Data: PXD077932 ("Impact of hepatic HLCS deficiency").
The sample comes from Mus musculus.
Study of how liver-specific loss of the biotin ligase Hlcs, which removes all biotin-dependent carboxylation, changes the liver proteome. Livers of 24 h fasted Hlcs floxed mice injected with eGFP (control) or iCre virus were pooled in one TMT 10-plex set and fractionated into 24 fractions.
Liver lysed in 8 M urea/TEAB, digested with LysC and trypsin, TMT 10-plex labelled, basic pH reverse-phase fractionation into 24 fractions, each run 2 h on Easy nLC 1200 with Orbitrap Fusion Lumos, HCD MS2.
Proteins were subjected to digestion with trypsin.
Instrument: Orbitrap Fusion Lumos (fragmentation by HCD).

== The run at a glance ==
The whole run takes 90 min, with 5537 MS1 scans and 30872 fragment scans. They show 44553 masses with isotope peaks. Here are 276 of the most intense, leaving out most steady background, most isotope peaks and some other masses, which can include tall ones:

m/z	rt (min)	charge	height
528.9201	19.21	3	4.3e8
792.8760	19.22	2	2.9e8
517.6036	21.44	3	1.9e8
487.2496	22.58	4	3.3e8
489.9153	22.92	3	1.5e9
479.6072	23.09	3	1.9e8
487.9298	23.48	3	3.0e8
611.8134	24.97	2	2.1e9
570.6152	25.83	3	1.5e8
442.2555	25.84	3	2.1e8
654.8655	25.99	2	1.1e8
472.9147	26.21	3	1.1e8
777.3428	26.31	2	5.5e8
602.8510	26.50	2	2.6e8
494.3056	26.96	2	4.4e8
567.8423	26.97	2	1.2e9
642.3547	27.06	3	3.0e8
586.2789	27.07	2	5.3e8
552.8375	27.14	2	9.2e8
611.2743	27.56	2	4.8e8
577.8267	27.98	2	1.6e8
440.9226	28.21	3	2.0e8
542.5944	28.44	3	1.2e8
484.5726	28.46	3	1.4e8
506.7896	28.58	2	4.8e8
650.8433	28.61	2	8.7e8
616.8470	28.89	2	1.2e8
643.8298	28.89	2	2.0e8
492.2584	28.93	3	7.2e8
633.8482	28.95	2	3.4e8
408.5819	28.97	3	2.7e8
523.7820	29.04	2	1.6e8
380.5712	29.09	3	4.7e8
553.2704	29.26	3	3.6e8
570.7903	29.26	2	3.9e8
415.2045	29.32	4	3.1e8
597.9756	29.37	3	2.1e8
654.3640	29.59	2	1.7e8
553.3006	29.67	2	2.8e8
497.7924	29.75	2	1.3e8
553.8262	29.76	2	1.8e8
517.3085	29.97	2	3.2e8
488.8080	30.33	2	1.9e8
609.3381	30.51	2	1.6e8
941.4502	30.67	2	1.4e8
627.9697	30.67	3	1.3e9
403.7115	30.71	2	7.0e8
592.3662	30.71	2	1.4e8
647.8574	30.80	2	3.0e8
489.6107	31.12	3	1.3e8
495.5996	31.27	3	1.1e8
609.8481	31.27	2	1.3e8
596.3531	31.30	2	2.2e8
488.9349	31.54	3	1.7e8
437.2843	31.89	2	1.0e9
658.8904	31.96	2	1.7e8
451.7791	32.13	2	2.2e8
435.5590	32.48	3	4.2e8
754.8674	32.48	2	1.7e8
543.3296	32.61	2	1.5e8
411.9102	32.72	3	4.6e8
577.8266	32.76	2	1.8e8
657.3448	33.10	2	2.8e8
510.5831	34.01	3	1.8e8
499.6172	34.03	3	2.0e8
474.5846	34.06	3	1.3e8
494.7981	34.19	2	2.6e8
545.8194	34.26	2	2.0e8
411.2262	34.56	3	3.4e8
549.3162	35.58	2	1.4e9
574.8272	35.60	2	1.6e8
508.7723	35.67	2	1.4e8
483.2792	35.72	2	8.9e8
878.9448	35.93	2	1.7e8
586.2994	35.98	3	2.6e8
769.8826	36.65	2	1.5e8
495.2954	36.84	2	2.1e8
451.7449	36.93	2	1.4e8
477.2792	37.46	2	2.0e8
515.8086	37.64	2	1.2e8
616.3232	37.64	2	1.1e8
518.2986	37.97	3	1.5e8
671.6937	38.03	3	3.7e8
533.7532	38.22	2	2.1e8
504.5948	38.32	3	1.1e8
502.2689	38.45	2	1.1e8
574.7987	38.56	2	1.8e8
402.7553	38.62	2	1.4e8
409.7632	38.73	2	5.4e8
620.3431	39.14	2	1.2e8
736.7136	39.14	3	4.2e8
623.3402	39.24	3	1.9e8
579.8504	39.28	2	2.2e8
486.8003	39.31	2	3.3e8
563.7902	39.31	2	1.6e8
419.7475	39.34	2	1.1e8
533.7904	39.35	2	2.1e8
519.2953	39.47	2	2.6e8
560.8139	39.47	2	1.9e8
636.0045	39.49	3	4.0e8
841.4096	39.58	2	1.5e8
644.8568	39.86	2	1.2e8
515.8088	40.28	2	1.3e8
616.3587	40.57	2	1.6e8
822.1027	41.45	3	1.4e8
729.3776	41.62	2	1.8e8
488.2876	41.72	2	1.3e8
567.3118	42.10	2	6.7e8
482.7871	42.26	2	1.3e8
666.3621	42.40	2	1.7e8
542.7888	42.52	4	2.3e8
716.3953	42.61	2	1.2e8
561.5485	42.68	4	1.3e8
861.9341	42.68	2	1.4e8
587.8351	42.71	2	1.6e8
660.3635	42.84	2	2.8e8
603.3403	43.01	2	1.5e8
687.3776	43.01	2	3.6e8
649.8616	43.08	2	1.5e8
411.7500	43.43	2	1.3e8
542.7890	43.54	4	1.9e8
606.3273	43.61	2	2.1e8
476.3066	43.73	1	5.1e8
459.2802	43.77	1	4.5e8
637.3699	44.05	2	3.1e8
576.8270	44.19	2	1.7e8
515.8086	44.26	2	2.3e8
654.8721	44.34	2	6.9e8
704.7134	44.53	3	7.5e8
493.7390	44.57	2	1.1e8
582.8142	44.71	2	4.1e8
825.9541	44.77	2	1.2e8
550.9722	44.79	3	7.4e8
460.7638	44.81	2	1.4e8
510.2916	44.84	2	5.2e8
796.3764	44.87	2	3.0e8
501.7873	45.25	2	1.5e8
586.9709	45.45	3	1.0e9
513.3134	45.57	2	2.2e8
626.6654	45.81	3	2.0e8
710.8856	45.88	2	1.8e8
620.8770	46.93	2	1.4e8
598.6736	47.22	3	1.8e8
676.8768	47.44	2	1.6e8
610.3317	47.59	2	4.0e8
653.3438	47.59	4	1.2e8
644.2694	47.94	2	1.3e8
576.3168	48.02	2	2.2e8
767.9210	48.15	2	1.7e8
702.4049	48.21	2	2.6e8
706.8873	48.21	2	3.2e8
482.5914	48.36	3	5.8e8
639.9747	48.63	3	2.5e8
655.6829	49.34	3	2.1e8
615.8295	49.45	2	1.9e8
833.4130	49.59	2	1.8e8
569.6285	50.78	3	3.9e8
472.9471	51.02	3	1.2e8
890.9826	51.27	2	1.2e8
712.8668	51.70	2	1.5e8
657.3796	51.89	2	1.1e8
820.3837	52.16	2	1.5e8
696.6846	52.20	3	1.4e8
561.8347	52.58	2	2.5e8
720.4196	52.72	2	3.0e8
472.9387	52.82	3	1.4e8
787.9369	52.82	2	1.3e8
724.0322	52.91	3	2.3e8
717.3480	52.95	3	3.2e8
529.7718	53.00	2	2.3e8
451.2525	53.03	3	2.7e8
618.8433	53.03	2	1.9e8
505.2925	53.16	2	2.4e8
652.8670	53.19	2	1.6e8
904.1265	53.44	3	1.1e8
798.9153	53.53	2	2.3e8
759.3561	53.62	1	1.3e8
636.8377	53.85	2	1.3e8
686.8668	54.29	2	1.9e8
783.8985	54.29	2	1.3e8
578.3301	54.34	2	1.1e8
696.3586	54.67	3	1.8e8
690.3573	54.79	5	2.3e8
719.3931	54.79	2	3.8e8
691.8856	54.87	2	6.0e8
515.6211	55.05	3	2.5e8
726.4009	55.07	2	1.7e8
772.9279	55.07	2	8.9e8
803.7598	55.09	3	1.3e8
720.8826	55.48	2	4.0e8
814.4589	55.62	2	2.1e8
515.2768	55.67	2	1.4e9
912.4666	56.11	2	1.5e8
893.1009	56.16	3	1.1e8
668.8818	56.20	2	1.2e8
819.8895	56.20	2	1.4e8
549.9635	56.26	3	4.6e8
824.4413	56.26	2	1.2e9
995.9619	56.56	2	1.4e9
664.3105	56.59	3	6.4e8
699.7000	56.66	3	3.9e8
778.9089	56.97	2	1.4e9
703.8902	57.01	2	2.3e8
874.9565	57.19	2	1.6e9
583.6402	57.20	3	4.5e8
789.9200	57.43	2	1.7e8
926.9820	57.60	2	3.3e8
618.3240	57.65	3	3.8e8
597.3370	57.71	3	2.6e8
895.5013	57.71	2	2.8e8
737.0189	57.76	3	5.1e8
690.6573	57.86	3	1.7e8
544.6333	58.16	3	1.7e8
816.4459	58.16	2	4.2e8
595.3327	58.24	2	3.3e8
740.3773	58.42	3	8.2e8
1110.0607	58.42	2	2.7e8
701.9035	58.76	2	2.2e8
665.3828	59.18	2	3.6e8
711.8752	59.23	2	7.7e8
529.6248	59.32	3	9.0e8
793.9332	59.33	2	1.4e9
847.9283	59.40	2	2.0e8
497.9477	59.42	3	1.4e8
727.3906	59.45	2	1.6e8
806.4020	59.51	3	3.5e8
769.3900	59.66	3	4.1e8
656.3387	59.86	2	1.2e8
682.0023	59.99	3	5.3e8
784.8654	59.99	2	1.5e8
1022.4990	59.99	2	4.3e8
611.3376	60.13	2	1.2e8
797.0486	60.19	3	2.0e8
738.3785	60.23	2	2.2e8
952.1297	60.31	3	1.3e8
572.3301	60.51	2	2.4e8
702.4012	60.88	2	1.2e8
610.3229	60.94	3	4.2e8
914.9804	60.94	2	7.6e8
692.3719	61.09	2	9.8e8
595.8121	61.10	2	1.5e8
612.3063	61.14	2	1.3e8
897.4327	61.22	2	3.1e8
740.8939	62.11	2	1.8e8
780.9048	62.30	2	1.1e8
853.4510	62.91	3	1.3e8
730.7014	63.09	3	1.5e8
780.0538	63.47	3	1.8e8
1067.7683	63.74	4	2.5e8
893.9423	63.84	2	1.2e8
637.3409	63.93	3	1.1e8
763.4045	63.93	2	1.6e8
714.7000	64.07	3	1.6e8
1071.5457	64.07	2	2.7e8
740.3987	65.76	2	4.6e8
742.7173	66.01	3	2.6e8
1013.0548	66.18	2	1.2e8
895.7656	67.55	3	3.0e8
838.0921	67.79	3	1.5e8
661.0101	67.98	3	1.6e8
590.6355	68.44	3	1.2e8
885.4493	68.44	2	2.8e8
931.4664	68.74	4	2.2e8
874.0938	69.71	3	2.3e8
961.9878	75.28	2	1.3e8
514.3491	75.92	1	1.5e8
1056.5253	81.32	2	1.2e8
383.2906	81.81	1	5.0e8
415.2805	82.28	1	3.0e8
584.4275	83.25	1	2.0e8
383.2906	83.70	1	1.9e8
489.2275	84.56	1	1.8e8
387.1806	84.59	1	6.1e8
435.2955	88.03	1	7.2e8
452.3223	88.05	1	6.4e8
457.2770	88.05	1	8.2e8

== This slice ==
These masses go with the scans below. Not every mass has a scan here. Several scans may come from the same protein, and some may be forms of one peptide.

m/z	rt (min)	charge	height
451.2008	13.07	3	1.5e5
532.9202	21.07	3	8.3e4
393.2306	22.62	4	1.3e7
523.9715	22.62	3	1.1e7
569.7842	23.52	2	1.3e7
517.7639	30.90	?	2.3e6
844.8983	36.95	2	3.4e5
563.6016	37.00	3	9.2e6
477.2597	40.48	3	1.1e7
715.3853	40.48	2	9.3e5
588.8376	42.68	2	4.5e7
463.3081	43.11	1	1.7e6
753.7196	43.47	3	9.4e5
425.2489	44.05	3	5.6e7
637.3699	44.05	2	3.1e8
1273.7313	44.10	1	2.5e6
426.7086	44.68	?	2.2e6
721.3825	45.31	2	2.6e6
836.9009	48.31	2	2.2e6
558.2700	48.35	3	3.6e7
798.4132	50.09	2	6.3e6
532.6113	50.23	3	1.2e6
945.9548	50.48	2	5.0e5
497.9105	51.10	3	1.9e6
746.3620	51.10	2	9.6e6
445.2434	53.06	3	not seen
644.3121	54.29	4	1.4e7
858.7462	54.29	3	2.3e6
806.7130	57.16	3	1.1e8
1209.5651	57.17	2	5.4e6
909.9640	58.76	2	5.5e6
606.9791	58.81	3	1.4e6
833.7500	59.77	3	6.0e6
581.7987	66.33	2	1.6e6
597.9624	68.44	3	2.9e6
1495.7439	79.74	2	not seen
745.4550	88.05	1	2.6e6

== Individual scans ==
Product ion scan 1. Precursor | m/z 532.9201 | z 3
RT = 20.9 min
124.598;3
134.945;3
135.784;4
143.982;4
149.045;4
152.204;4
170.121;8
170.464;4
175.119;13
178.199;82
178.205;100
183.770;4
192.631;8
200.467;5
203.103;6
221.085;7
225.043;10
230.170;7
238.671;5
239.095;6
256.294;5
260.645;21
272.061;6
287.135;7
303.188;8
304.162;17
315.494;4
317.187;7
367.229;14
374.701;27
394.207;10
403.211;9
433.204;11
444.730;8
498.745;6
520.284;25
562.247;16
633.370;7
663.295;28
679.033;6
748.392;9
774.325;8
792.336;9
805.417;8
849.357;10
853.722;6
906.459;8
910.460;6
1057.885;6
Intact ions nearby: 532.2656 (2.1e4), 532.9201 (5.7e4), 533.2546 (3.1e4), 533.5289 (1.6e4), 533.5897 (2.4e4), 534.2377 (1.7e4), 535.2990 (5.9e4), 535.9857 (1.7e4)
Assignment: (tmt)-HH(ox)LDGETEEER
Confidence: 75%
Protein: Glutathione S-transferase Mu 1 (Gstm1, P10649), if the peptide is right
Annotation:
* 663.295 = y5
* 374.701 = b4^2
* 520.284 = b2
* 260.645 = b2^2
* 304.162 = y2
* 562.247 = y4
* 367.229 = b1
* 175.119 = y1
* 433.204 = y3
* 849.357 = y7
* 394.207 = b5-18^2
* 792.336 = y6
* 403.211 = b5^2
* 748.392 = b4
* 805.417 = b5
* 774.325 = y6-18
* 287.135 = y2-17
* 230.170 = intact tag
* 317.187 = b3^2
* 633.370 = b3

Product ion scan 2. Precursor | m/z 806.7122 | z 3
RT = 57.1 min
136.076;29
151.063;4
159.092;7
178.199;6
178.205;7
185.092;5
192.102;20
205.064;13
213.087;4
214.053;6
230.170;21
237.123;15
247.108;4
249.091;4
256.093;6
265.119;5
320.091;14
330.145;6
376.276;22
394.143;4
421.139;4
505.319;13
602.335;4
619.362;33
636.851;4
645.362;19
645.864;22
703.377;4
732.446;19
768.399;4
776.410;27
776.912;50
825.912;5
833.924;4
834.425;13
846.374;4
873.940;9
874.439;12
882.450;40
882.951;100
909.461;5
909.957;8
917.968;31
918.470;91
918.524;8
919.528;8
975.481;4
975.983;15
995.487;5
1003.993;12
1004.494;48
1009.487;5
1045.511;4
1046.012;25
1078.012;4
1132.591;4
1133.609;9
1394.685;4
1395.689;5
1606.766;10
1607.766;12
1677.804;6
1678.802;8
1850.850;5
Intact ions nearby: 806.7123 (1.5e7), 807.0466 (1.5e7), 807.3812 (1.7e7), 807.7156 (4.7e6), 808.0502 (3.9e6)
Assignment: YTM(ox)GDAPDFDRSQWLNEK(tmt)
Confidence: 99%
Protein: Glutathione S-transferase Mu 1 (Gstm1, P10649)
Annotation:
* 776.912 = y10^2+i
* 882.450 = y12^2
* 619.362 = y3
* 917.968 = y13^2
* 136.076 = Y immonium
* 776.410 = y10^2
* 376.276 = y1
* 645.864 = y8^2+i
* 230.170 = intact tag
* 645.362 = y8^2
* 732.446 = y4
* 237.123 = a2
* 320.091 = internal M(ox)GD
* 505.319 = y2
* 874.439 = y12-17^2+i
* 1003.993 = y15^2
* 1133.609 = y7
* 873.940 = y12-17^2
* 909.957 = y13-17^2+i
* 918.524 = y5
* 919.528 = y5+i
* 159.092 = W immonium
* 909.461 = y13-17^2
* 995.487 = y15-17^2
* 265.119 = b2
* 833.924 = y11^2
* 975.481 = y14^2
* 602.335 = y3-17
* 421.139 = internal TM(ox)GD
* 394.143 = b3-18
* 247.108 = b2-18
* 636.851 = y8-17^2

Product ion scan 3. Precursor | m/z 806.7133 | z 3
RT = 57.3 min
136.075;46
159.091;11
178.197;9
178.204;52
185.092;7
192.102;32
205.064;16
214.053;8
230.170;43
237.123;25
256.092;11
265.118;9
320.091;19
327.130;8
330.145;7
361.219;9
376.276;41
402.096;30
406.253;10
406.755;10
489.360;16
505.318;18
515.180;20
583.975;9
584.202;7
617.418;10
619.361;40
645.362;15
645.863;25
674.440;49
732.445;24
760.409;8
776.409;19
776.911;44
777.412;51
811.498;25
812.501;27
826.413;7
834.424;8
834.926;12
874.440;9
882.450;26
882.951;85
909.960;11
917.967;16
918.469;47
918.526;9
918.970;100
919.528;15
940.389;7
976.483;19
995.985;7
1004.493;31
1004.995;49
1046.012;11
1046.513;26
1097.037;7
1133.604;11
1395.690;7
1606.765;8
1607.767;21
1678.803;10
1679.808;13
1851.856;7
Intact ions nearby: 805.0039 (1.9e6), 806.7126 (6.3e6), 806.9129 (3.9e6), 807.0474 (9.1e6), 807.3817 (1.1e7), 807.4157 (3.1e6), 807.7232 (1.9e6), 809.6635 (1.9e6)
Same precursor as scan 2 and at about the same time. The peaks in common include scan 2's y2, y3, y4, y5, y8^2, y10^2, y12^2 and y13^2.
Assignment: YTM(ox)GDAPDFDRSQWLNEK(tmt)
Confidence: 99%
Protein: Glutathione S-transferase Mu 1 (Gstm1, P10649)
Annotation:
* 136.075 = Y immonium
* 230.170 = intact tag
* 376.276 = y1
* 619.361 = y3
* 882.450 = y12^2
* 237.123 = a2
* 732.445 = y4
* 320.091 = internal M(ox)GD
* 776.409 = y10^2
* 505.318 = y2
* 917.967 = y13^2
* 645.362 = y8^2
* 159.091 = W immonium
* 265.118 = b2
* 918.526 = y5
* 584.202 = b5

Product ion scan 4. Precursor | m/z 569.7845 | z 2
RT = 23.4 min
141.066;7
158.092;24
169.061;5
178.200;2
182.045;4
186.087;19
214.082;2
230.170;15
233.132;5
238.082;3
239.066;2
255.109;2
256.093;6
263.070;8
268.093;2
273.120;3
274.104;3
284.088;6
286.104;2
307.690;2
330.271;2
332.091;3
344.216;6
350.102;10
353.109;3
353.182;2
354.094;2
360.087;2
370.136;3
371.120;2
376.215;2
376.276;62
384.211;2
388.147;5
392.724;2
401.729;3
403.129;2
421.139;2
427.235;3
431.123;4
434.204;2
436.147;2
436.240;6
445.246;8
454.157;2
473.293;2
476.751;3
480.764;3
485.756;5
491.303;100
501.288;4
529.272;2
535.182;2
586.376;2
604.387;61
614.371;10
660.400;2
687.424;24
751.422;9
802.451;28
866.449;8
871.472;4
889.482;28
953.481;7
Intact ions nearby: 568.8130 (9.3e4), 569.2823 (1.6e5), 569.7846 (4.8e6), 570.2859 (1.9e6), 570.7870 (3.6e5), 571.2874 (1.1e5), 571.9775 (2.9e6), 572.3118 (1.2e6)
Assignment: NASDM(ox)IDK(tmt)
Confidence: 99%
Protein: ATP synthase F(1) complex subunit gamma, mitochondrial (Atp5f1c, Q91VR2)
Annotation:
* 491.303 = y2
* 376.276 = y1
* 604.387 = y3
* 889.482 = y6-64
* 802.451 = y5-64
* 687.424 = y4-64
* 158.092 = a2
* 186.087 = b2
* 230.170 = intact tag
* 350.102 = internal SDM(ox)
* 751.422 = y4
* 263.070 = internal DM(ox)
* 866.449 = y5
* 953.481 = y6
* 344.216 = y4-64^2
* 256.093 = b3-17
* 169.061 = b2-17
* 388.147 = b4
* 332.091 = internal SDM(ox)-18
* 370.136 = b4-18
* 274.104 = internal ASD
* 273.120 = b3
* 376.215 = y4^2
* 255.109 = b3-18
* 371.120 = b4-17
* 473.293 = y2-18
* 535.182 = b5
* 586.376 = y3-18
* 421.139 = internal ASDM(ox)

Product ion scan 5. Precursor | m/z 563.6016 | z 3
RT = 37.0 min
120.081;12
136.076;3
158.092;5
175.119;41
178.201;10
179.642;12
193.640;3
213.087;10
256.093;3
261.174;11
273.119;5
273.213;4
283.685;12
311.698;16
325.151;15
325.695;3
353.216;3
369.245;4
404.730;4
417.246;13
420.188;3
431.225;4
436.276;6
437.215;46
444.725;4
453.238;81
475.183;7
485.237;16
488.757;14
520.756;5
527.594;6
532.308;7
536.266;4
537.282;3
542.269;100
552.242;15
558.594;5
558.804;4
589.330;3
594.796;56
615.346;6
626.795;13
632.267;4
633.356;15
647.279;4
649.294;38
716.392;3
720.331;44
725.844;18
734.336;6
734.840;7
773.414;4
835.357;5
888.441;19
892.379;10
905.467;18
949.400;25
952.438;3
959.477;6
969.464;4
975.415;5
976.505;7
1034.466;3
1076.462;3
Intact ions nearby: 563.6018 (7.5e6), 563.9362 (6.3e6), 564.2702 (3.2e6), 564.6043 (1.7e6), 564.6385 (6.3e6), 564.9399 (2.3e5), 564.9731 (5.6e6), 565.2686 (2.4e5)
Assignment: (tmt)-RYTM(ox)GDAPDFDR
Confidence: 99%
Protein: Glutathione S-transferase Mu 1 (Gstm1, P10649)
Annotation:
* 542.269 = precursor-64^3
* 437.215 = y3
* 720.331 = y6
* 175.119 = y1
* 649.294 = y5
* 905.467 = b6-64
* 485.237 = b6^2
* 325.151 = y5^2
* 633.356 = b3-17
* 552.242 = y4
* 626.795 = b9^2
* 120.081 = F immonium
* 892.379 = y8
* 976.505 = b7-64
* 532.308 = b2-17
* 475.183 = internal PDFD
* 975.415 = y9-64
* 520.756 = b7^2
* 158.092 = y1-17
* 835.357 = y7
* 273.119 = y2-17
* 632.267 = y5-17
* 969.464 = b6
* 952.438 = b6-17
* 193.640 = b1^2
* 1076.462 = y10-64
* 420.188 = y3-17
* 136.076 = Y immonium
* 325.695 = b3^2

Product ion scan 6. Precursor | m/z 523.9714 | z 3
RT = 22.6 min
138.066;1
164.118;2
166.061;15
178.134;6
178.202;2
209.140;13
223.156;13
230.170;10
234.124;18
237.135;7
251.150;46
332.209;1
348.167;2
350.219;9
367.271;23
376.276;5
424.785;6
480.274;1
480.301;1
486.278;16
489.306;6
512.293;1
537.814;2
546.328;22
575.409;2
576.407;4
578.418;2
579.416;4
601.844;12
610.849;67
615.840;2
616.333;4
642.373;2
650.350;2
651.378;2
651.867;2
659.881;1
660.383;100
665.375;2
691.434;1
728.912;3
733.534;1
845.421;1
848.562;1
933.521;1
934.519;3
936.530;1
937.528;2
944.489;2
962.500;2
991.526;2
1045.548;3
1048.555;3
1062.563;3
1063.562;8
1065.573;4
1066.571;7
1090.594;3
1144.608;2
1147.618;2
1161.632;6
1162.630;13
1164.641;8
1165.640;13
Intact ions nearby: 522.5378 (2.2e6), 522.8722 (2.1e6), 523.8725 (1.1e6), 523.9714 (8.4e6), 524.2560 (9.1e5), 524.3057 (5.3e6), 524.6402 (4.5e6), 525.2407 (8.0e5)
Assignment: LHVENEDK(tmt)K(tmt)
Confidence: 99%
Protein: Coatomer subunit delta (Arcn1, Q5XJY5)
Annotation:
* 660.383 = y7^2
* 610.849 = y6^2
* 251.150 = b2
* 367.271 = y2^2
* 546.328 = y5^2
* 486.278 = y8^3
* 223.156 = a2
* 209.140 = internal HV-28
* 601.844 = y6-18^2
* 230.170 = intact tag
* 350.219 = b3
* 237.135 = internal HV
* 424.785 = y3^2
* 489.306 = y4^2
* 376.276 = y1
* 728.912 = y8^2
* 651.867 = y7-17^2
* 537.814 = y5-17^2
* 651.378 = y7-18^2
* 733.534 = y2
* 848.562 = y3
* 332.209 = b3-18
* 480.301 = y4-18^2

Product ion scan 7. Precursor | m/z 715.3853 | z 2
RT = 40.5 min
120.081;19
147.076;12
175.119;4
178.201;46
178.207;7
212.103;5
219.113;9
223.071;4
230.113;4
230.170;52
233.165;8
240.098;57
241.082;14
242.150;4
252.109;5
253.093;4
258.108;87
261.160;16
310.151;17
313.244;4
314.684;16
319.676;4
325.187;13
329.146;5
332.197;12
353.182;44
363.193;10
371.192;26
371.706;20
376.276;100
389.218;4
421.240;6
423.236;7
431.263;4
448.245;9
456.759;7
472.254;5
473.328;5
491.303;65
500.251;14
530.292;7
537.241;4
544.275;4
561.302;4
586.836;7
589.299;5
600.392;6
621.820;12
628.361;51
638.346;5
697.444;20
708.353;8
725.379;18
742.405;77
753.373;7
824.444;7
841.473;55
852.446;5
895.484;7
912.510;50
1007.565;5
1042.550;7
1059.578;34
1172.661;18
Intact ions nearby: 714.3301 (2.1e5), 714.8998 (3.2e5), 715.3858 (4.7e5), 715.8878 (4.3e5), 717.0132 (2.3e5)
Assignment: EQLFAVNHDK(tmt)
Confidence: 99%
Protein: Presequence protease, mitochondrial (Pitrm1, Q8K411)
Annotation:
* 376.276 = y1
* 258.108 = b2
* 742.405 = y4
* 491.303 = y2
* 240.098 = b2-18
* 841.473 = y5
* 230.170 = intact tag
* 628.361 = y3
* 912.510 = y6
* 353.182 = b3-18
* 1059.578 = y7
* 371.192 = b3
* 120.081 = F immonium
* 725.379 = y4-17
* 1172.661 = y8
* 261.160 = internal LF
* 500.251 = b4-18
* 241.082 = b2-17
* 332.197 = internal LFA
* 219.113 = internal FA
* 448.245 = y6-17^2
* 233.165 = internal LF-28
* 456.759 = y6^2
* 895.484 = y6-17
* 530.292 = y7^2
* 1042.550 = y7-17
* 586.836 = y8^2
* 824.444 = y5-17
* 421.240 = y5^2
* 589.299 = b5
* 252.109 = internal NH
* 253.093 = internal HD
* 431.263 = internal LFAV
* 242.150 = internal QL
* 230.113 = a2
* 389.218 = internal QLF
* 561.302 = a5

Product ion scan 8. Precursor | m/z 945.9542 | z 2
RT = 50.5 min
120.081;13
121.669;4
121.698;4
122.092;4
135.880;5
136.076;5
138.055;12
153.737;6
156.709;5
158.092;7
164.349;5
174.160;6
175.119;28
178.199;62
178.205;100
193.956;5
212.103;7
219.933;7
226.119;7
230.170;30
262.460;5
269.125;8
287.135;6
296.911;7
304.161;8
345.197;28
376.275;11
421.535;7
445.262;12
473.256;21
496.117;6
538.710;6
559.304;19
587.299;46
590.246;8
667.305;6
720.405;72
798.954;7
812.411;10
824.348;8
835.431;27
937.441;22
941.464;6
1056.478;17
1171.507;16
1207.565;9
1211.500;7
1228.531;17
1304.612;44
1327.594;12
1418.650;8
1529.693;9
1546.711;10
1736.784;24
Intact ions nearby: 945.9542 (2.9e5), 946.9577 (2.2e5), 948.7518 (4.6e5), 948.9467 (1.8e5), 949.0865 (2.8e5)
Assignment: (tmt)-DQNPQEDDGVFIER
Confidence: 99%
Protein: E3 ubiquitin-protein ligase TRIM56 (Trim56, Q80VI1)
Annotation:
* 720.405 = y6
* 587.299 = b3
* 1304.612 = y11
* 230.170 = intact tag
* 175.119 = y1
* 345.197 = b1
* 835.431 = y7
* 937.441 = precursor-17^2
* 473.256 = b2
* 559.304 = a3
* 1228.531 = b9
* 1056.478 = b7
* 1171.507 = b8
* 120.081 = F immonium
* 1327.594 = b10
* 445.262 = a2
* 1546.711 = y13
* 812.411 = b5
* 1529.693 = y13-17
* 1207.565 = y10
* 1418.650 = y12
* 304.161 = y2
* 158.092 = y1-17
* 226.119 = internal PQ
* 1211.500 = b9-17
* 212.103 = internal NP
* 287.135 = y2-17

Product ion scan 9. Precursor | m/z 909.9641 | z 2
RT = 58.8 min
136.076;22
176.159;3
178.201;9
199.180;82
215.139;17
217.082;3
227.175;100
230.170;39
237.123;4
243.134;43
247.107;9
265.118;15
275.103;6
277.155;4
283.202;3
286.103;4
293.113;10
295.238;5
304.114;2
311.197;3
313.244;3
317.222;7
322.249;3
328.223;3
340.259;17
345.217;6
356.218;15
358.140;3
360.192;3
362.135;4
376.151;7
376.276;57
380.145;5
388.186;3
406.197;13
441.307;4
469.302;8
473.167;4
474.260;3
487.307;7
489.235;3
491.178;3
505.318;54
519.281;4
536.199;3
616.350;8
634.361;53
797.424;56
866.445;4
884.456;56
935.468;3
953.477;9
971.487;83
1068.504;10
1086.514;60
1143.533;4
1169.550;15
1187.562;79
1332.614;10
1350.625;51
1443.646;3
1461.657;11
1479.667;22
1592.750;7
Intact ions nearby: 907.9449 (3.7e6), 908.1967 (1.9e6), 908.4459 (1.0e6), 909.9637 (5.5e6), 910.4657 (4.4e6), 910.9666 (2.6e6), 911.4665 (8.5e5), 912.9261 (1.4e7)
Assignment: LLLEYTDSSYEEK(tmt)
Confidence: 99%
Protein: a variant or close relative of Glutathione S-transferase Mu 1 (Gstm1, P10649)
Annotation:
* 227.175 = b2
* 971.487 = y6
* 199.180 = a2
* 1187.562 = y8
* 1086.514 = y7
* 376.276 = y1
* 797.424 = y4
* 884.456 = y5
* 505.318 = y2
* 634.361 = y3
* 1350.625 = y9
* 243.134 = internal LE
* 230.170 = intact tag
* 1479.667 = y10
* 136.076 = Y immonium
* 215.139 = internal LE-28
* 340.259 = b3
* 265.118 = internal YT
* 356.218 = internal LLE
* 1169.550 = y8-18
* 406.197 = internal LEY
* 1461.657 = y10-18
* 1332.614 = y9-18
* 1068.504 = y7-18
* 293.113 = internal EY
* 953.477 = y6-18
* 247.107 = internal YT-18
* 616.350 = y3-18
* 469.302 = b4
* 1592.750 = y11
* 487.307 = y2-18
* 275.103 = internal EY-18
* 380.145 = internal YTD
* 441.307 = a4
* 866.445 = y5-18
* 362.135 = internal YTD-18
* 237.123 = internal YT-28
* 286.103 = internal TDS-18
* 519.281 = internal LLEY
* 217.082 = internal TD
* 935.468 = b8
* 388.186 = internal LEY-18
* 1443.646 = b12
* 322.249 = b3-18
* 304.114 = internal TDS

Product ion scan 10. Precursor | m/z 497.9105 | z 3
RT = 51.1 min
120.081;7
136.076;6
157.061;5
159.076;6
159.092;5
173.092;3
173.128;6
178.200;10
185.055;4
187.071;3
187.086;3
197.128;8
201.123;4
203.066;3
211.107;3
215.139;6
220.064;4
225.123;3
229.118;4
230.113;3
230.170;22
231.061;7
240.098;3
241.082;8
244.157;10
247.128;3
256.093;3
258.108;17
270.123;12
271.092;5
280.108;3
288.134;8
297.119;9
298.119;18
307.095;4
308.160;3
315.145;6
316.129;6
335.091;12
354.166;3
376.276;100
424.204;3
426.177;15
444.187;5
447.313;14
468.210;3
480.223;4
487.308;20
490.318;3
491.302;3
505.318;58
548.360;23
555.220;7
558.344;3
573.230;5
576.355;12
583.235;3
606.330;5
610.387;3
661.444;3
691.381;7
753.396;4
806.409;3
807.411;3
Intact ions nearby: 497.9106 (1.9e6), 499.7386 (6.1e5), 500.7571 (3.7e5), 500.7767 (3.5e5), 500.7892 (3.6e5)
Assignment: EWQELDDAEK(tmt)
Confidence: 99%
Protein: 26S proteasome non-ATPase regulatory subunit 2 (Psmd2, Q8VDM4)
Annotation:
* 376.276 = y1
* 505.318 = y2
* 230.170 = intact tag
* 487.308 = y2-18
* 298.119 = b2-18
* 258.108 = internal QE
* 426.177 = b3-18
* 576.355 = y3
* 244.157 = y2-18^2
* 288.134 = a2
* 231.061 = internal DD
* 555.220 = b4-18
* 691.381 = y4
* 159.076 = internal DA-28
* 315.145 = internal WQ
* 316.129 = b2
* 444.187 = b3
* 159.092 = W immonium
* 573.230 = b4
* 229.118 = internal LD
* 201.123 = internal LD-28
* 240.098 = internal QE-18
* 187.071 = internal DA
* 230.113 = internal QE-28
* 203.066 = internal DD-28
* 558.344 = y3-18
* 806.409 = y5

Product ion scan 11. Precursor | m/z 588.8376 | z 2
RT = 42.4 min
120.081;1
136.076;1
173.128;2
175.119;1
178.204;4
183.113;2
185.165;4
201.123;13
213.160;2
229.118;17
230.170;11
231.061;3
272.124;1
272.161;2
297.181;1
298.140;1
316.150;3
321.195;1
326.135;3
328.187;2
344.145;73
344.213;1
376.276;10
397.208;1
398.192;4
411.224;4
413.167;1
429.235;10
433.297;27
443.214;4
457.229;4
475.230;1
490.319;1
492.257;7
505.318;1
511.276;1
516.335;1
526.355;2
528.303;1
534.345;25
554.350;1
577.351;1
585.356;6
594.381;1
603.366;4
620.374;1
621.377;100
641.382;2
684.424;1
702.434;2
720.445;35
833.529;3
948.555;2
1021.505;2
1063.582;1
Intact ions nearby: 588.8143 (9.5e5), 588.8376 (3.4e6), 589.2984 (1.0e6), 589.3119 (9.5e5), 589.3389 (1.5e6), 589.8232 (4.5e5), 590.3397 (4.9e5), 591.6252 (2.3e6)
Assignment: LDDLVSTGK(tmt)
Confidence: 99%
Protein: ATP-dependent RNA helicase DDX1 (Ddx1, Q91VR5)
Annotation:
* 621.377 = y4
* 344.145 = b3
* 720.445 = y5
* 433.297 = y2
* 534.345 = y3
* 229.118 = b2
* 201.123 = a2
* 230.170 = intact tag
* 376.276 = y1
* 429.235 = a4
* 457.229 = b4
* 603.366 = y4-18
* 185.165 = internal LV-28
* 443.214 = internal DDLV
* 833.529 = y6
* 316.150 = a3
* 326.135 = b3-18
* 231.061 = internal DD
* 948.555 = y7
* 328.187 = internal DLV
* 213.160 = internal LV
* 702.434 = y5-18
* 516.335 = y3-18
* 1063.582 = y8

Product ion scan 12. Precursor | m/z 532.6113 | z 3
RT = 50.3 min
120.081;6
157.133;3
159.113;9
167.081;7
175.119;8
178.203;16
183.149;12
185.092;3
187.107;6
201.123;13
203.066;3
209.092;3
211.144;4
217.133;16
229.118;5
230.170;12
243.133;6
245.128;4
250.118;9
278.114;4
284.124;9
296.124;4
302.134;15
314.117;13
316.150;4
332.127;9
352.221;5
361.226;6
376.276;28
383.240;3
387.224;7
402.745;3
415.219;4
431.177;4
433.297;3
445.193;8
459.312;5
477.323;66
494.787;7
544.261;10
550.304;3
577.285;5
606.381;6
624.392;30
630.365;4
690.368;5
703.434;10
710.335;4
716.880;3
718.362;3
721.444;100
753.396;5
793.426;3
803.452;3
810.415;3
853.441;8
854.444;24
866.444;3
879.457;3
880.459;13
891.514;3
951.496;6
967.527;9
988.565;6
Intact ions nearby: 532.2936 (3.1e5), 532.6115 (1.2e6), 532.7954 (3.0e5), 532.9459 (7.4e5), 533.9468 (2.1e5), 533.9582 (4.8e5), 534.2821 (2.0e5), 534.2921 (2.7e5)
Assignment: VSDIEPSM(ox)PFTK(tmt)
Confidence: 98%
Protein: Presequence protease, mitochondrial (Pitrm1, Q8K411)
Annotation:
* 721.444 = y4
* 477.323 = y2
* 624.392 = y3
* 376.276 = y1
* 217.133 = internal PF-28
* 302.134 = b3
* 314.117 = internal PSM(ox)-18
* 201.123 = internal DI-28
* 230.170 = intact tag
* 544.261 = b5
* 703.434 = y4-18
* 332.127 = internal PSM(ox)
* 284.124 = b3-18
* 159.113 = a2
* 445.193 = internal SDIE
* 387.224 = a4
* 167.081 = internal PS-18
* 187.107 = b2
* 361.226 = y4^2
* 988.565 = y7-64
* 120.081 = F immonium
* 606.381 = y3-18
* 243.133 = internal IE
* 229.118 = internal DI
* 352.221 = y4-18^2
* 459.312 = y2-18
* 710.335 = b7-18
* 316.150 = internal SDI
* 415.219 = b4
* 245.128 = internal PF
* 891.514 = y6-64
* 185.092 = internal PS
* 203.066 = internal SD

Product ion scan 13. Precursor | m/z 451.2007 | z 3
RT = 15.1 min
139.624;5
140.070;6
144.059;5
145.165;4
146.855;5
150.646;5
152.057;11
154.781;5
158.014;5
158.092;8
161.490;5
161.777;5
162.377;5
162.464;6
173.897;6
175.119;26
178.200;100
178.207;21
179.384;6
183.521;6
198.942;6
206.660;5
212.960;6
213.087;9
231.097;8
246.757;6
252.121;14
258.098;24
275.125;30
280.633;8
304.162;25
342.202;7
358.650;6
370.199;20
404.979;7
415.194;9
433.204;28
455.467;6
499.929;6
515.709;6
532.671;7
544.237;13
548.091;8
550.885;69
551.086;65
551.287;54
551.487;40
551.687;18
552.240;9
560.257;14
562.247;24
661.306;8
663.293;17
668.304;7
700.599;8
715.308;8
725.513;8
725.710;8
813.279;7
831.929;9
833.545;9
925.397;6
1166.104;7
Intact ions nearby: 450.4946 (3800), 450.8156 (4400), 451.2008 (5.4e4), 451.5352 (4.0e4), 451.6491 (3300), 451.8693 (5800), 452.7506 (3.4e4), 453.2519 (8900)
Assignment: HHLDGETEEER
Confidence: 99%
Protein: Glutathione S-transferase Mu 1 (Gstm1, P10649)
Annotation:
* 275.125 = b2
* 433.204 = y3
* 175.119 = y1
* 304.162 = y2
* 562.247 = y4
* 370.199 = b3-18
* 663.293 = y5
* 252.121 = b4^2
* 560.257 = b5
* 544.237 = y4-18
* 415.194 = y3-18
* 158.092 = y1-17
* 280.633 = b5^2

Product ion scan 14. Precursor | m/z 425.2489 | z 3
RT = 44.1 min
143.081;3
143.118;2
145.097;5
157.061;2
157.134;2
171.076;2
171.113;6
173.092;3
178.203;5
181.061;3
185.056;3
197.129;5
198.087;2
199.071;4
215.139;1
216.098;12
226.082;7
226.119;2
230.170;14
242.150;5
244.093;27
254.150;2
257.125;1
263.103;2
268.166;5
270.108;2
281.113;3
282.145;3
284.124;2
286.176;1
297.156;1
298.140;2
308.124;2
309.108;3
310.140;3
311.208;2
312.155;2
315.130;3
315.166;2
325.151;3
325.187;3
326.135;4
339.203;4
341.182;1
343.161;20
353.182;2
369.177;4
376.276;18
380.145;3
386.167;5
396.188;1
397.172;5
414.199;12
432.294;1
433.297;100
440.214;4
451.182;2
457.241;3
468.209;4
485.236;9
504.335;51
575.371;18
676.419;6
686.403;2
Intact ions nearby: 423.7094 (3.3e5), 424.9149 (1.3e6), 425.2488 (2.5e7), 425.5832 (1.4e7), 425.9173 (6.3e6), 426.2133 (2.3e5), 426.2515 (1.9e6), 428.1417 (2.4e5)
Assignment: NEVAALTAAGK(tmt)
Confidence: 99%
Protein: ATP synthase F(1) complex subunit gamma, mitochondrial (Atp5f1c, Q91VR2)
Annotation:
* 433.297 = y2
* 504.335 = y3
* 244.093 = b2
* 343.161 = b3
* 575.371 = y4
* 376.276 = y1
* 230.170 = intact tag
* 414.199 = b4
* 216.098 = a2
* 485.236 = b5
* 226.082 = b2-18
* 676.419 = y5
* 171.113 = internal VA
* 145.097 = internal TA-28
* 242.150 = internal VAA
* 197.129 = internal LT-18
* 397.172 = b4-17
* 268.166 = internal ALT-18
* 326.135 = b3-17
* 468.209 = b5-17
* 173.092 = internal TA
* 143.081 = internal AA
* 457.241 = a5
* 325.151 = b3-18
* 315.166 = a3
* 143.118 = internal VA-28
* 215.139 = internal LT
* 396.188 = b4-18
* 286.176 = internal ALT

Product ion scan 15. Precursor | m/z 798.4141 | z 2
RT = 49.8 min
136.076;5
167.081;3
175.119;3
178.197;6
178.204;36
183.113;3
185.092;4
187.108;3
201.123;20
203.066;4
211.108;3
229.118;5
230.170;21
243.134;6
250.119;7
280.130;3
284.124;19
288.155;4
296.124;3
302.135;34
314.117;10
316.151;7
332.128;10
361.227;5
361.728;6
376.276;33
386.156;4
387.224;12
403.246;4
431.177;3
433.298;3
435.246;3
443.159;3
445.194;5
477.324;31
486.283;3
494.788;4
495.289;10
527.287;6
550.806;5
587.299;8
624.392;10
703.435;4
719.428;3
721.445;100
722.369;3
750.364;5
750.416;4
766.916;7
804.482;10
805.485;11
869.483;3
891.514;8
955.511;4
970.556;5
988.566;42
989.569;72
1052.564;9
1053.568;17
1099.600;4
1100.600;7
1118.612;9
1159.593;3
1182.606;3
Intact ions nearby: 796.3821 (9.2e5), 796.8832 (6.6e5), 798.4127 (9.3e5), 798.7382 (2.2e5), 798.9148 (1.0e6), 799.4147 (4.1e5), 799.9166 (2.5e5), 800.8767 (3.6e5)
Same neutral mass as scan 12, at another charge and at about the same time. The peaks in common include that scan's b2, b3, y1, y2, y3 and y4.
Assignment: VSDIEPSM(ox)PFTK(tmt)
Confidence: 99%
Protein: Presequence protease, mitochondrial (Pitrm1, Q8K411)
Annotation:
* 721.445 = y4
* 988.566 = y7-64
* 302.135 = b3
* 376.276 = y1
* 477.324 = y2
* 230.170 = intact tag
* 284.124 = b3-18
* 332.128 = internal PSM(ox)
* 804.482 = y5-64
* 314.117 = internal PSM(ox)-18
* 624.392 = y3
* 1052.564 = y7
* 891.514 = y6-64
* 316.151 = internal SDI
* 445.194 = internal SDIE
* 955.511 = y6
* 703.435 = y4-18
* 187.108 = b2

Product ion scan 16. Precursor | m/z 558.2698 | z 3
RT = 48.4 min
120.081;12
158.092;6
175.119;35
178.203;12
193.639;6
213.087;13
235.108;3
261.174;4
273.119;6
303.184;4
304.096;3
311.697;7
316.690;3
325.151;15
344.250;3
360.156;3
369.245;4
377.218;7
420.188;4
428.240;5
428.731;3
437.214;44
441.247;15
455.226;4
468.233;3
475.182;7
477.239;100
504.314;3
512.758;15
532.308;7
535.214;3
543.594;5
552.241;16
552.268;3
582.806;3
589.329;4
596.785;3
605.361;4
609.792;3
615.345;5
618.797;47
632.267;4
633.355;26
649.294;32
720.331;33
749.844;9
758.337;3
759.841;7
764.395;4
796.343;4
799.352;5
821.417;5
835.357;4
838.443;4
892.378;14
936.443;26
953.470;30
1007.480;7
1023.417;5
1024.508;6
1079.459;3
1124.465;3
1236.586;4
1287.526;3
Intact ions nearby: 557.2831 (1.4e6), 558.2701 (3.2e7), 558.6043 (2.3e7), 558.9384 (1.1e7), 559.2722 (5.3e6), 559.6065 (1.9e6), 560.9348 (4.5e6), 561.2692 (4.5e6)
Compared with scan 5, this peptide measures about 16.00 Da lighter. Recurring here: scan 5's y1, y3, y4, y5, y5^2, y6, y7 and y8. Shifted by that mass, divided by the ion's charge: scan 5's b6 to 953.470, b6^2 to 477.239, b7^2 to 512.758, b9^2 to 618.797.
Assignment: (tmt)-RYTMGDAPDFDR
Confidence: 99%
Protein: Glutathione S-transferase Mu 1 (Gstm1, P10649)
Annotation:
* 477.239 = b6^2
* 618.797 = b9^2
* 437.214 = y3
* 175.119 = y1
* 720.331 = y6
* 649.294 = y5
* 953.470 = b6
* 936.443 = b6-17
* 633.355 = b3-17
* 552.241 = y4
* 325.151 = y5^2
* 512.758 = b7^2
* 892.378 = y8
* 213.087 = internal PD
* 120.081 = F immonium
* 749.844 = b11^2
* 532.308 = b2-17
* 475.182 = internal PDFD
* 1007.480 = b7-17
* 1024.508 = b7
* 193.639 = b1^2
* 273.119 = y2-17
* 158.092 = y1-17
* 821.417 = b5-17
* 1023.417 = y9
* 835.357 = y7
* 1236.586 = b9
* 632.267 = y5-17
* 838.443 = b5
* 764.395 = b4-17
* 420.188 = y3-17
* 360.156 = internal PDF
* 1287.526 = y11
* 535.214 = y4-17
* 552.268 = precursor-18^3
* 304.096 = internal MGD
* 609.792 = b9-18^2
* 1124.465 = y10
* 316.690 = b3-18^2
* 468.233 = b6-18^2

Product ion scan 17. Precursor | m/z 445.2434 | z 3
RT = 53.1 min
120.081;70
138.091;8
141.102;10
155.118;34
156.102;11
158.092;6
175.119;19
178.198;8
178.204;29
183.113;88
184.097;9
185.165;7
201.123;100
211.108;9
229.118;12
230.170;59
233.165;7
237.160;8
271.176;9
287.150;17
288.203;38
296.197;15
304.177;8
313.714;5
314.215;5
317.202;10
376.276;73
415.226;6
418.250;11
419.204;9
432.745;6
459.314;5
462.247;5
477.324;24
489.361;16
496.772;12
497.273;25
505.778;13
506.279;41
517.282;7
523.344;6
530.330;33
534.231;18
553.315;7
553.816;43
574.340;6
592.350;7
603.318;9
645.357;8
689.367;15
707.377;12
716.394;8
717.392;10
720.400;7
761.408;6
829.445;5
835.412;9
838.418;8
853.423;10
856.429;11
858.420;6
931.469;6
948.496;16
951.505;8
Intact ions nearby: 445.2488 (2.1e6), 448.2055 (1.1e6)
Assignment: unassigned

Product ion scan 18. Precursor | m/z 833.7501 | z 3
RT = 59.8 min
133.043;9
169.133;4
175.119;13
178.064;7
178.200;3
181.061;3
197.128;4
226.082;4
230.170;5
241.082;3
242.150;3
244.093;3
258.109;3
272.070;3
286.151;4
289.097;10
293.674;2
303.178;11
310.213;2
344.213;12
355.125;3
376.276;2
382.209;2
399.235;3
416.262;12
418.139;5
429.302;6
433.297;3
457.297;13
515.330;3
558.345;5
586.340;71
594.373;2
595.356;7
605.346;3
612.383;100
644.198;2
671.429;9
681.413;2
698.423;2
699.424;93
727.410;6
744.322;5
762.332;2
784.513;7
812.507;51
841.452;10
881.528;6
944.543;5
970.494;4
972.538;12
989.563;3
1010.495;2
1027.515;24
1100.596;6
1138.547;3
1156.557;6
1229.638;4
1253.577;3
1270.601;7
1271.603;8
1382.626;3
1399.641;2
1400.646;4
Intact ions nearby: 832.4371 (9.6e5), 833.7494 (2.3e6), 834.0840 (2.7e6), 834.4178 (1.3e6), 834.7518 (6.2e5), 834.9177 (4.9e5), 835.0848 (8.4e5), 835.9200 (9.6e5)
Assignment: (tmt)-NIELIC(cam)QENEGENDPVLQR
Confidence: 99%
Protein: Microtubule-associated protein RP/EB family member 1 (Mapre1, Q61166)
Annotation:
* 612.383 = y5
* 699.424 = b4
* 586.340 = b3
* 812.507 = b5
* 1027.515 = y9
* 175.119 = y1
* 457.297 = b2
* 972.538 = b6
* 344.213 = b1
* 416.262 = y3
* 303.178 = y2
* 289.097 = internal C(cam)Q
* 841.452 = y7
* 133.043 = C(cam) immonium
* 671.429 = a4
* 1271.603 = y11+i
* 784.513 = a5
* 1270.601 = y11
* 595.356 = y5-17
* 1156.557 = y10
* 727.410 = y6
* 429.302 = a2
* 1100.596 = b7
* 230.170 = intact tag
* 558.345 = a3
* 944.543 = a6
* 418.139 = internal C(cam)QE
* 286.151 = y2-17
* 197.128 = internal PV
* 226.082 = internal EN-18
* 970.494 = y8
* 1229.638 = b8
* 169.133 = internal PV-28
* 1400.646 = y12+i
* 244.093 = internal EN
* 399.235 = y3-17
* 258.109 = internal QE
* 1138.547 = y10-18
* 1253.577 = y11-17
* 1382.626 = y12-17
* 242.150 = internal LQ
* 515.330 = y4
* 310.213 = internal PVL
* 1399.641 = y12
* 1010.495 = y9-17
* 681.413 = b4-18

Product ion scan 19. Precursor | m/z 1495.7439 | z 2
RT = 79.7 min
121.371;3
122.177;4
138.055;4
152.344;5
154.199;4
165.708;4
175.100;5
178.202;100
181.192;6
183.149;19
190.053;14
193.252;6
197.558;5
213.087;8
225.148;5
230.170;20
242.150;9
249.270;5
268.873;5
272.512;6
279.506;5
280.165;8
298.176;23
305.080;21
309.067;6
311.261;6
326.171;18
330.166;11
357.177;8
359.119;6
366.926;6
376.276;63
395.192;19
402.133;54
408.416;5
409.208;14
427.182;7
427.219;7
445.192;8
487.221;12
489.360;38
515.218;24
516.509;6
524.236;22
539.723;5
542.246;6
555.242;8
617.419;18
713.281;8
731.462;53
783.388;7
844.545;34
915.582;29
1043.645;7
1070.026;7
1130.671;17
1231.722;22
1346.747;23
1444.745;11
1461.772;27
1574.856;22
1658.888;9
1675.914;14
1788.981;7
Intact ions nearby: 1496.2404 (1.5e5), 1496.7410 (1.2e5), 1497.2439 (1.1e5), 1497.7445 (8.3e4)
Assignment: (ac)-M(ox)DPLSELQDDLTLDDTSQALNQLK(tmt)
Confidence: 99%
Protein: Rho GTPase-activating protein 1 (Arhgap1, Q5FWK3)
Annotation:
* 376.276 = y1
* 402.133 = b3
* 731.462 = y4
* 489.360 = y2
* 844.545 = y5
* 915.582 = y6
* 1461.772 = y11
* 515.218 = b4
* 298.176 = internal PLS
* 1346.747 = y10
* 1574.856 = y12
* 1231.722 = y9
* 305.080 = b2
* 230.170 = intact tag
* 617.419 = y3
* 326.171 = internal DPL
* 1130.671 = y8
* 1675.914 = y13
* 190.053 = b1
* 487.221 = a4
* 1444.745 = y11-17
* 330.166 = internal LSE
* 242.150 = internal LQ
* 1658.888 = y13-17
* 280.165 = internal PLS-18
* 445.192 = internal DDLT
* 357.177 = internal LQD
* 713.281 = b6-18
* 213.087 = internal DP
* 1788.981 = y14
* 1043.645 = y7
* 427.219 = internal PLSE
* 359.119 = internal QDD

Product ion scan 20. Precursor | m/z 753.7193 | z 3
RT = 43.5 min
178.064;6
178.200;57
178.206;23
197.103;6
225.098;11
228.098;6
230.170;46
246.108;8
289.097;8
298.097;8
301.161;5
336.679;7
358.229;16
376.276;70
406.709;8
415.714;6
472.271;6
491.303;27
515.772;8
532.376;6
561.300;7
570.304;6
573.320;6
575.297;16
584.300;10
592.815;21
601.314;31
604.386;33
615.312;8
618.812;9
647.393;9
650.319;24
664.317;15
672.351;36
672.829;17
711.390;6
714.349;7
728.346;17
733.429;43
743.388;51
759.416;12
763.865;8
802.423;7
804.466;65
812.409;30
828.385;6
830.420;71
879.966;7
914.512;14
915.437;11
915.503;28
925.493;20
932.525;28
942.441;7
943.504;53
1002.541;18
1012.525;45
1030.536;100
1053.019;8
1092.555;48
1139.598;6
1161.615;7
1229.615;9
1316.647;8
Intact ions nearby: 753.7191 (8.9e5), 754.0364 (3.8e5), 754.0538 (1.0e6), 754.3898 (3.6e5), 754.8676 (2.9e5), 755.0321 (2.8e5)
Assignment: (tmt)-QNEAASLSHC(cam)QAELDK(tmt)
Confidence: 99%
Protein: Guanylate-binding protein 7 (Gbp7, Q91Z40)
Annotation:
* 1030.536 = b8
* 830.420 = b6
* 376.276 = y1
* 804.466 = y5
* 943.504 = b7
* 743.388 = b5
* 1092.555 = y7
* 230.170 = intact tag
* 1012.525 = b8-18
* 733.429 = y4
* 672.351 = b4
* 604.386 = y3
* 601.314 = b3
* 812.409 = b6-18
* 932.525 = y6
* 915.503 = y6-17
* 491.303 = y2
* 650.319 = y9-17^2
* 925.493 = b7-18
* 1002.541 = a8
* 728.346 = b11^2
* 358.229 = b1
* 575.297 = b9-18^2
* 664.317 = b10^2
* 914.512 = y6-18
* 225.098 = internal SH
* 584.300 = b9^2
* 1229.615 = y8
* 615.312 = y8^2
* 298.097 = internal HC(cam)
* 763.865 = b12^2
* 1316.647 = y9
* 289.097 = internal C(cam)Q
* 942.441 = b15^2
* 802.423 = a6
* 197.103 = internal SH-28
* 828.385 = b13^2
* 573.320 = a3
* 472.271 = b2

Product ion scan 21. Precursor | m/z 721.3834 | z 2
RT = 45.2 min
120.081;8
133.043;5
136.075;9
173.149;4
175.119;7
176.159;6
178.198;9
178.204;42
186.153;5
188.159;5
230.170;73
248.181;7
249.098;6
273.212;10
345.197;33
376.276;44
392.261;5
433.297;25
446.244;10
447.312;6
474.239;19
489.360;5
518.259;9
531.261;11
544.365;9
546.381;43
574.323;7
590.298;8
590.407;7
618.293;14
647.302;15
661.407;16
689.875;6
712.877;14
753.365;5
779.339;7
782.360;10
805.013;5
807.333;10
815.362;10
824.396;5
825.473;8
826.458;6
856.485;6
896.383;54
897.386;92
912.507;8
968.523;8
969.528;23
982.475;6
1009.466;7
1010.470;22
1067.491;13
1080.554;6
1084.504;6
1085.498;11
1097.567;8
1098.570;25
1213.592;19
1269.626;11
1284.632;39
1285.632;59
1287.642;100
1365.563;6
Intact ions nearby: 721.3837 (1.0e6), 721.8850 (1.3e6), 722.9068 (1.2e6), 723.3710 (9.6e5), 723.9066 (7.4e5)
Assignment: (tmt)-DEGSYDLGK(tmt)
Confidence: 99%
Protein: Syndecan-4 (Sdc4, O35988)
Annotation:
* 230.170 = intact tag
* 896.383 = b6
* 376.276 = y1
* 546.381 = y3
* 345.197 = b1
* 433.297 = y2
* 474.239 = b2
* 661.407 = y4
* 618.293 = b4
* 531.261 = b3
* 446.244 = a2
* 136.075 = Y immonium
* 968.523 = y7
* 590.298 = a4
* 1097.567 = y8
* 1009.466 = b7

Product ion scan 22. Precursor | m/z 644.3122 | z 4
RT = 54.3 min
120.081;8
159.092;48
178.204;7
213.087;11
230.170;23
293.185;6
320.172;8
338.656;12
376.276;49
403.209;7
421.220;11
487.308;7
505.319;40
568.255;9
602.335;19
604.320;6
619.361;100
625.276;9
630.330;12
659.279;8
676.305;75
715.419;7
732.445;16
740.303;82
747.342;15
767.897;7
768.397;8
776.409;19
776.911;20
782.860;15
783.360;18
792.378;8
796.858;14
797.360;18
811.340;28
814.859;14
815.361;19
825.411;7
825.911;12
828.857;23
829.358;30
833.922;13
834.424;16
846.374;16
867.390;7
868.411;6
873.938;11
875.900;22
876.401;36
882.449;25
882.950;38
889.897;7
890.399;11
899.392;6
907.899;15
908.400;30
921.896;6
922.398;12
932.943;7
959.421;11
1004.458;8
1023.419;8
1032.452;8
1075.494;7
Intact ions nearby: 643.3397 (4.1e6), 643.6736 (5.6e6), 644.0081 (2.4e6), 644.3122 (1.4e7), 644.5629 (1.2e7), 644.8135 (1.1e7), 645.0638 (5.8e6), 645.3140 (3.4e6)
Compared with scan 3, this peptide measures about 156.10 Da heavier. Recurring here: scan 3's y1, y2, y3, y4, y10^2 and y12^2. Shifted by that mass: scan 3's b2 to 421.220 (b3 here), b5 to 740.303 (b6 here).
Assignment: RYTM(ox)GDAPDFDRSQWLNEK(tmt)
Confidence: 99%
Protein: Glutathione S-transferase Mu 1 (Gstm1, P10649)
Annotation:
* 619.361 = y3
* 740.303 = b6
* 676.305 = b6-64
* 376.276 = y1
* 159.092 = W immonium
* 505.319 = y2
* 882.950 = y12^2+i
* 829.358 = b14^2+i
* 908.400 = b8
* 811.340 = b7
* 882.449 = y12^2
* 230.170 = intact tag
* 828.857 = b14^2
* 776.911 = y10^2+i
* 602.335 = y3-17
* 776.409 = y10^2
* 732.445 = y4
* 834.424 = y11^2+i
* 747.342 = b7-64
* 833.922 = y11^2
* 922.398 = b15^2+i
* 825.911 = y11-17^2+i
* 959.421 = b9-64
* 873.938 = y12-17^2
* 421.220 = b3
* 213.087 = internal PD
* 568.255 = b4
* 625.276 = b5
* 320.172 = b2
* 120.081 = F immonium
* 1023.419 = b9
* 768.397 = y10-17^2+i
* 403.209 = b3-18
* 715.419 = y4-17
* 487.308 = y2-18
* 825.411 = y11-17^2
* 767.897 = y10-17^2
* 921.896 = b15^2

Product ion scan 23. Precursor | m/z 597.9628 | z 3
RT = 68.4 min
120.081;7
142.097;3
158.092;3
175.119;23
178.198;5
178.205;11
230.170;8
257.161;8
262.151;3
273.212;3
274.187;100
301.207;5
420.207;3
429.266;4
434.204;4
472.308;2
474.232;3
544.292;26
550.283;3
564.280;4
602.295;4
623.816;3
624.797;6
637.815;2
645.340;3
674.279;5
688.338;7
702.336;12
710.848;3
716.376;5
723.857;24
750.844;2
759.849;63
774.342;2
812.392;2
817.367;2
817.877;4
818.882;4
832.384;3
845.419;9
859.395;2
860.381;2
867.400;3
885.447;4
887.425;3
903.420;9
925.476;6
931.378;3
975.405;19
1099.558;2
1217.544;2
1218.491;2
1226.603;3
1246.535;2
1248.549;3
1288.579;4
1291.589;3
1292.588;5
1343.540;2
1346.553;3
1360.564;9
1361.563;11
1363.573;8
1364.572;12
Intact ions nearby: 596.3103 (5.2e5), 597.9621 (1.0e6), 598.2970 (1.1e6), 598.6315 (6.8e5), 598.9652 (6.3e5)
Assignment: (tmt)-AQDTAELFFEDVR + a sodium ion in place of a proton (+21.982 Da) (site open)
Confidence: 90%
Protein: Long-chain specific acyl-CoA dehydrogenase, mitochondrial (Acadl, P51174)
Annotation:
* 274.187 = y2
* 544.292 = b3
* 175.119 = y1
* 230.170 = intact tag
* 257.161 = y2-17
* 120.081 = F immonium
* 624.797 = y10^2
* 925.476 = y7
* 716.376 = b5
* 301.207 = b1
* 429.266 = b2
* 273.212 = a1
* 645.340 = b4
* 158.092 = y1-17
* 867.400 = b6
* 812.392 = y6

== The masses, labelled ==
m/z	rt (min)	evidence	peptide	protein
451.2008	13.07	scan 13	HHLDGETEEER	Gstm1
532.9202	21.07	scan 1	(tmt)-HH(ox)LDGETEEER (uncertain)	Gstm1, if the peptide is right
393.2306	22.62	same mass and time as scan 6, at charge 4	LHVENEDK(tmt)K(tmt)	Arcn1
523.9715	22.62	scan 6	LHVENEDK(tmt)K(tmt)	Arcn1
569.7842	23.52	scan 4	NASDM(ox)IDK(tmt)	Atp5f1c
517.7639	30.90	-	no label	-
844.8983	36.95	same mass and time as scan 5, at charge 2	(tmt)-RYTM(ox)GDAPDFDR	Gstm1
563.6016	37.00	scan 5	(tmt)-RYTM(ox)GDAPDFDR	Gstm1
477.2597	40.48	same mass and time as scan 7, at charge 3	EQLFAVNHDK(tmt)	Pitrm1
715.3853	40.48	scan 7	EQLFAVNHDK(tmt)	Pitrm1
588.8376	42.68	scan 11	LDDLVSTGK(tmt)	Ddx1
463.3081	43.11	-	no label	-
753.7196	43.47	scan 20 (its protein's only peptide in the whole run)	(tmt)-QNEAASLSHC(cam)QAELDK(tmt)	Gbp7 (rests on one peptide)
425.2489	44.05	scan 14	NEVAALTAAGK(tmt)	Atp5f1c
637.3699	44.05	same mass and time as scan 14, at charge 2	NEVAALTAAGK(tmt)	Atp5f1c
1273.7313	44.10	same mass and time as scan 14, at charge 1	NEVAALTAAGK(tmt)	Atp5f1c
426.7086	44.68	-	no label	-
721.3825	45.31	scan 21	(tmt)-DEGSYDLGK(tmt)	Sdc4
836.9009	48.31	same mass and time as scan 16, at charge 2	(tmt)-RYTMGDAPDFDR	Gstm1
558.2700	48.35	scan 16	(tmt)-RYTMGDAPDFDR	Gstm1
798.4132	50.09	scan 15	VSDIEPSM(ox)PFTK(tmt)	Pitrm1
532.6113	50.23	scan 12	VSDIEPSM(ox)PFTK(tmt)	Pitrm1
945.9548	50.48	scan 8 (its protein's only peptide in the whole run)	(tmt)-DQNPQEDDGVFIER	Trim56 (rests on one peptide)
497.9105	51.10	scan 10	EWQELDDAEK(tmt)	Psmd2
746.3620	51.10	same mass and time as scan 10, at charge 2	EWQELDDAEK(tmt)	Psmd2
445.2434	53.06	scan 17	no label	-
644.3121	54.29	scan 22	RYTM(ox)GDAPDFDRSQWLNEK(tmt)	Gstm1
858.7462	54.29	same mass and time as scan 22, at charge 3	RYTM(ox)GDAPDFDRSQWLNEK(tmt)	Gstm1
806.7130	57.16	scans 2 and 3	YTM(ox)GDAPDFDRSQWLNEK(tmt)	Gstm1
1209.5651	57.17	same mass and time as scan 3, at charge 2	YTM(ox)GDAPDFDRSQWLNEK(tmt)	Gstm1
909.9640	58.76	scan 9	LLLEYTDSSYEEK(tmt)	a variant or close relative of Gstm1
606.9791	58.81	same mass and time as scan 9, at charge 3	LLLEYTDSSYEEK(tmt)	a variant or close relative of Gstm1
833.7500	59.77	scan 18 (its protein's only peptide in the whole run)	(tmt)-NIELIC(cam)QENEGENDPVLQR	Mapre1 (rests on one peptide)
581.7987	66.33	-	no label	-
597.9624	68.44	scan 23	(tmt)-AQDTAELFFEDVR and a sodium ion in place of a proton (+21.982 Da), position not fixed by the fragments	Acadl
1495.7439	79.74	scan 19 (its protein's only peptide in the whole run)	(ac)-M(ox)DPLSELQDDLTLDDTSQALNQLK(tmt)	Arhgap1 (rests on one peptide)
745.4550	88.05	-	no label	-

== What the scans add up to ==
- Scans 2, 3, 5, 9, 13, 16 and 22: 5 peptides of Glutathione S-transferase Mu 1 (Gstm1, P10649) or of its close relatives. Scan 1 may belong here too.
- Scans 4 and 14: 2 peptides of ATP synthase F(1) complex subunit gamma, mitochondrial (Atp5f1c, Q91VR2). These scans cover residues 116-126 and 263-270 of its 298 residues.
- Scans 7, 12 and 15: 2 peptides of Presequence protease, mitochondrial (Pitrm1, Q8K411). These scans cover residues 562-573 and 990-999 of its 1036 residues.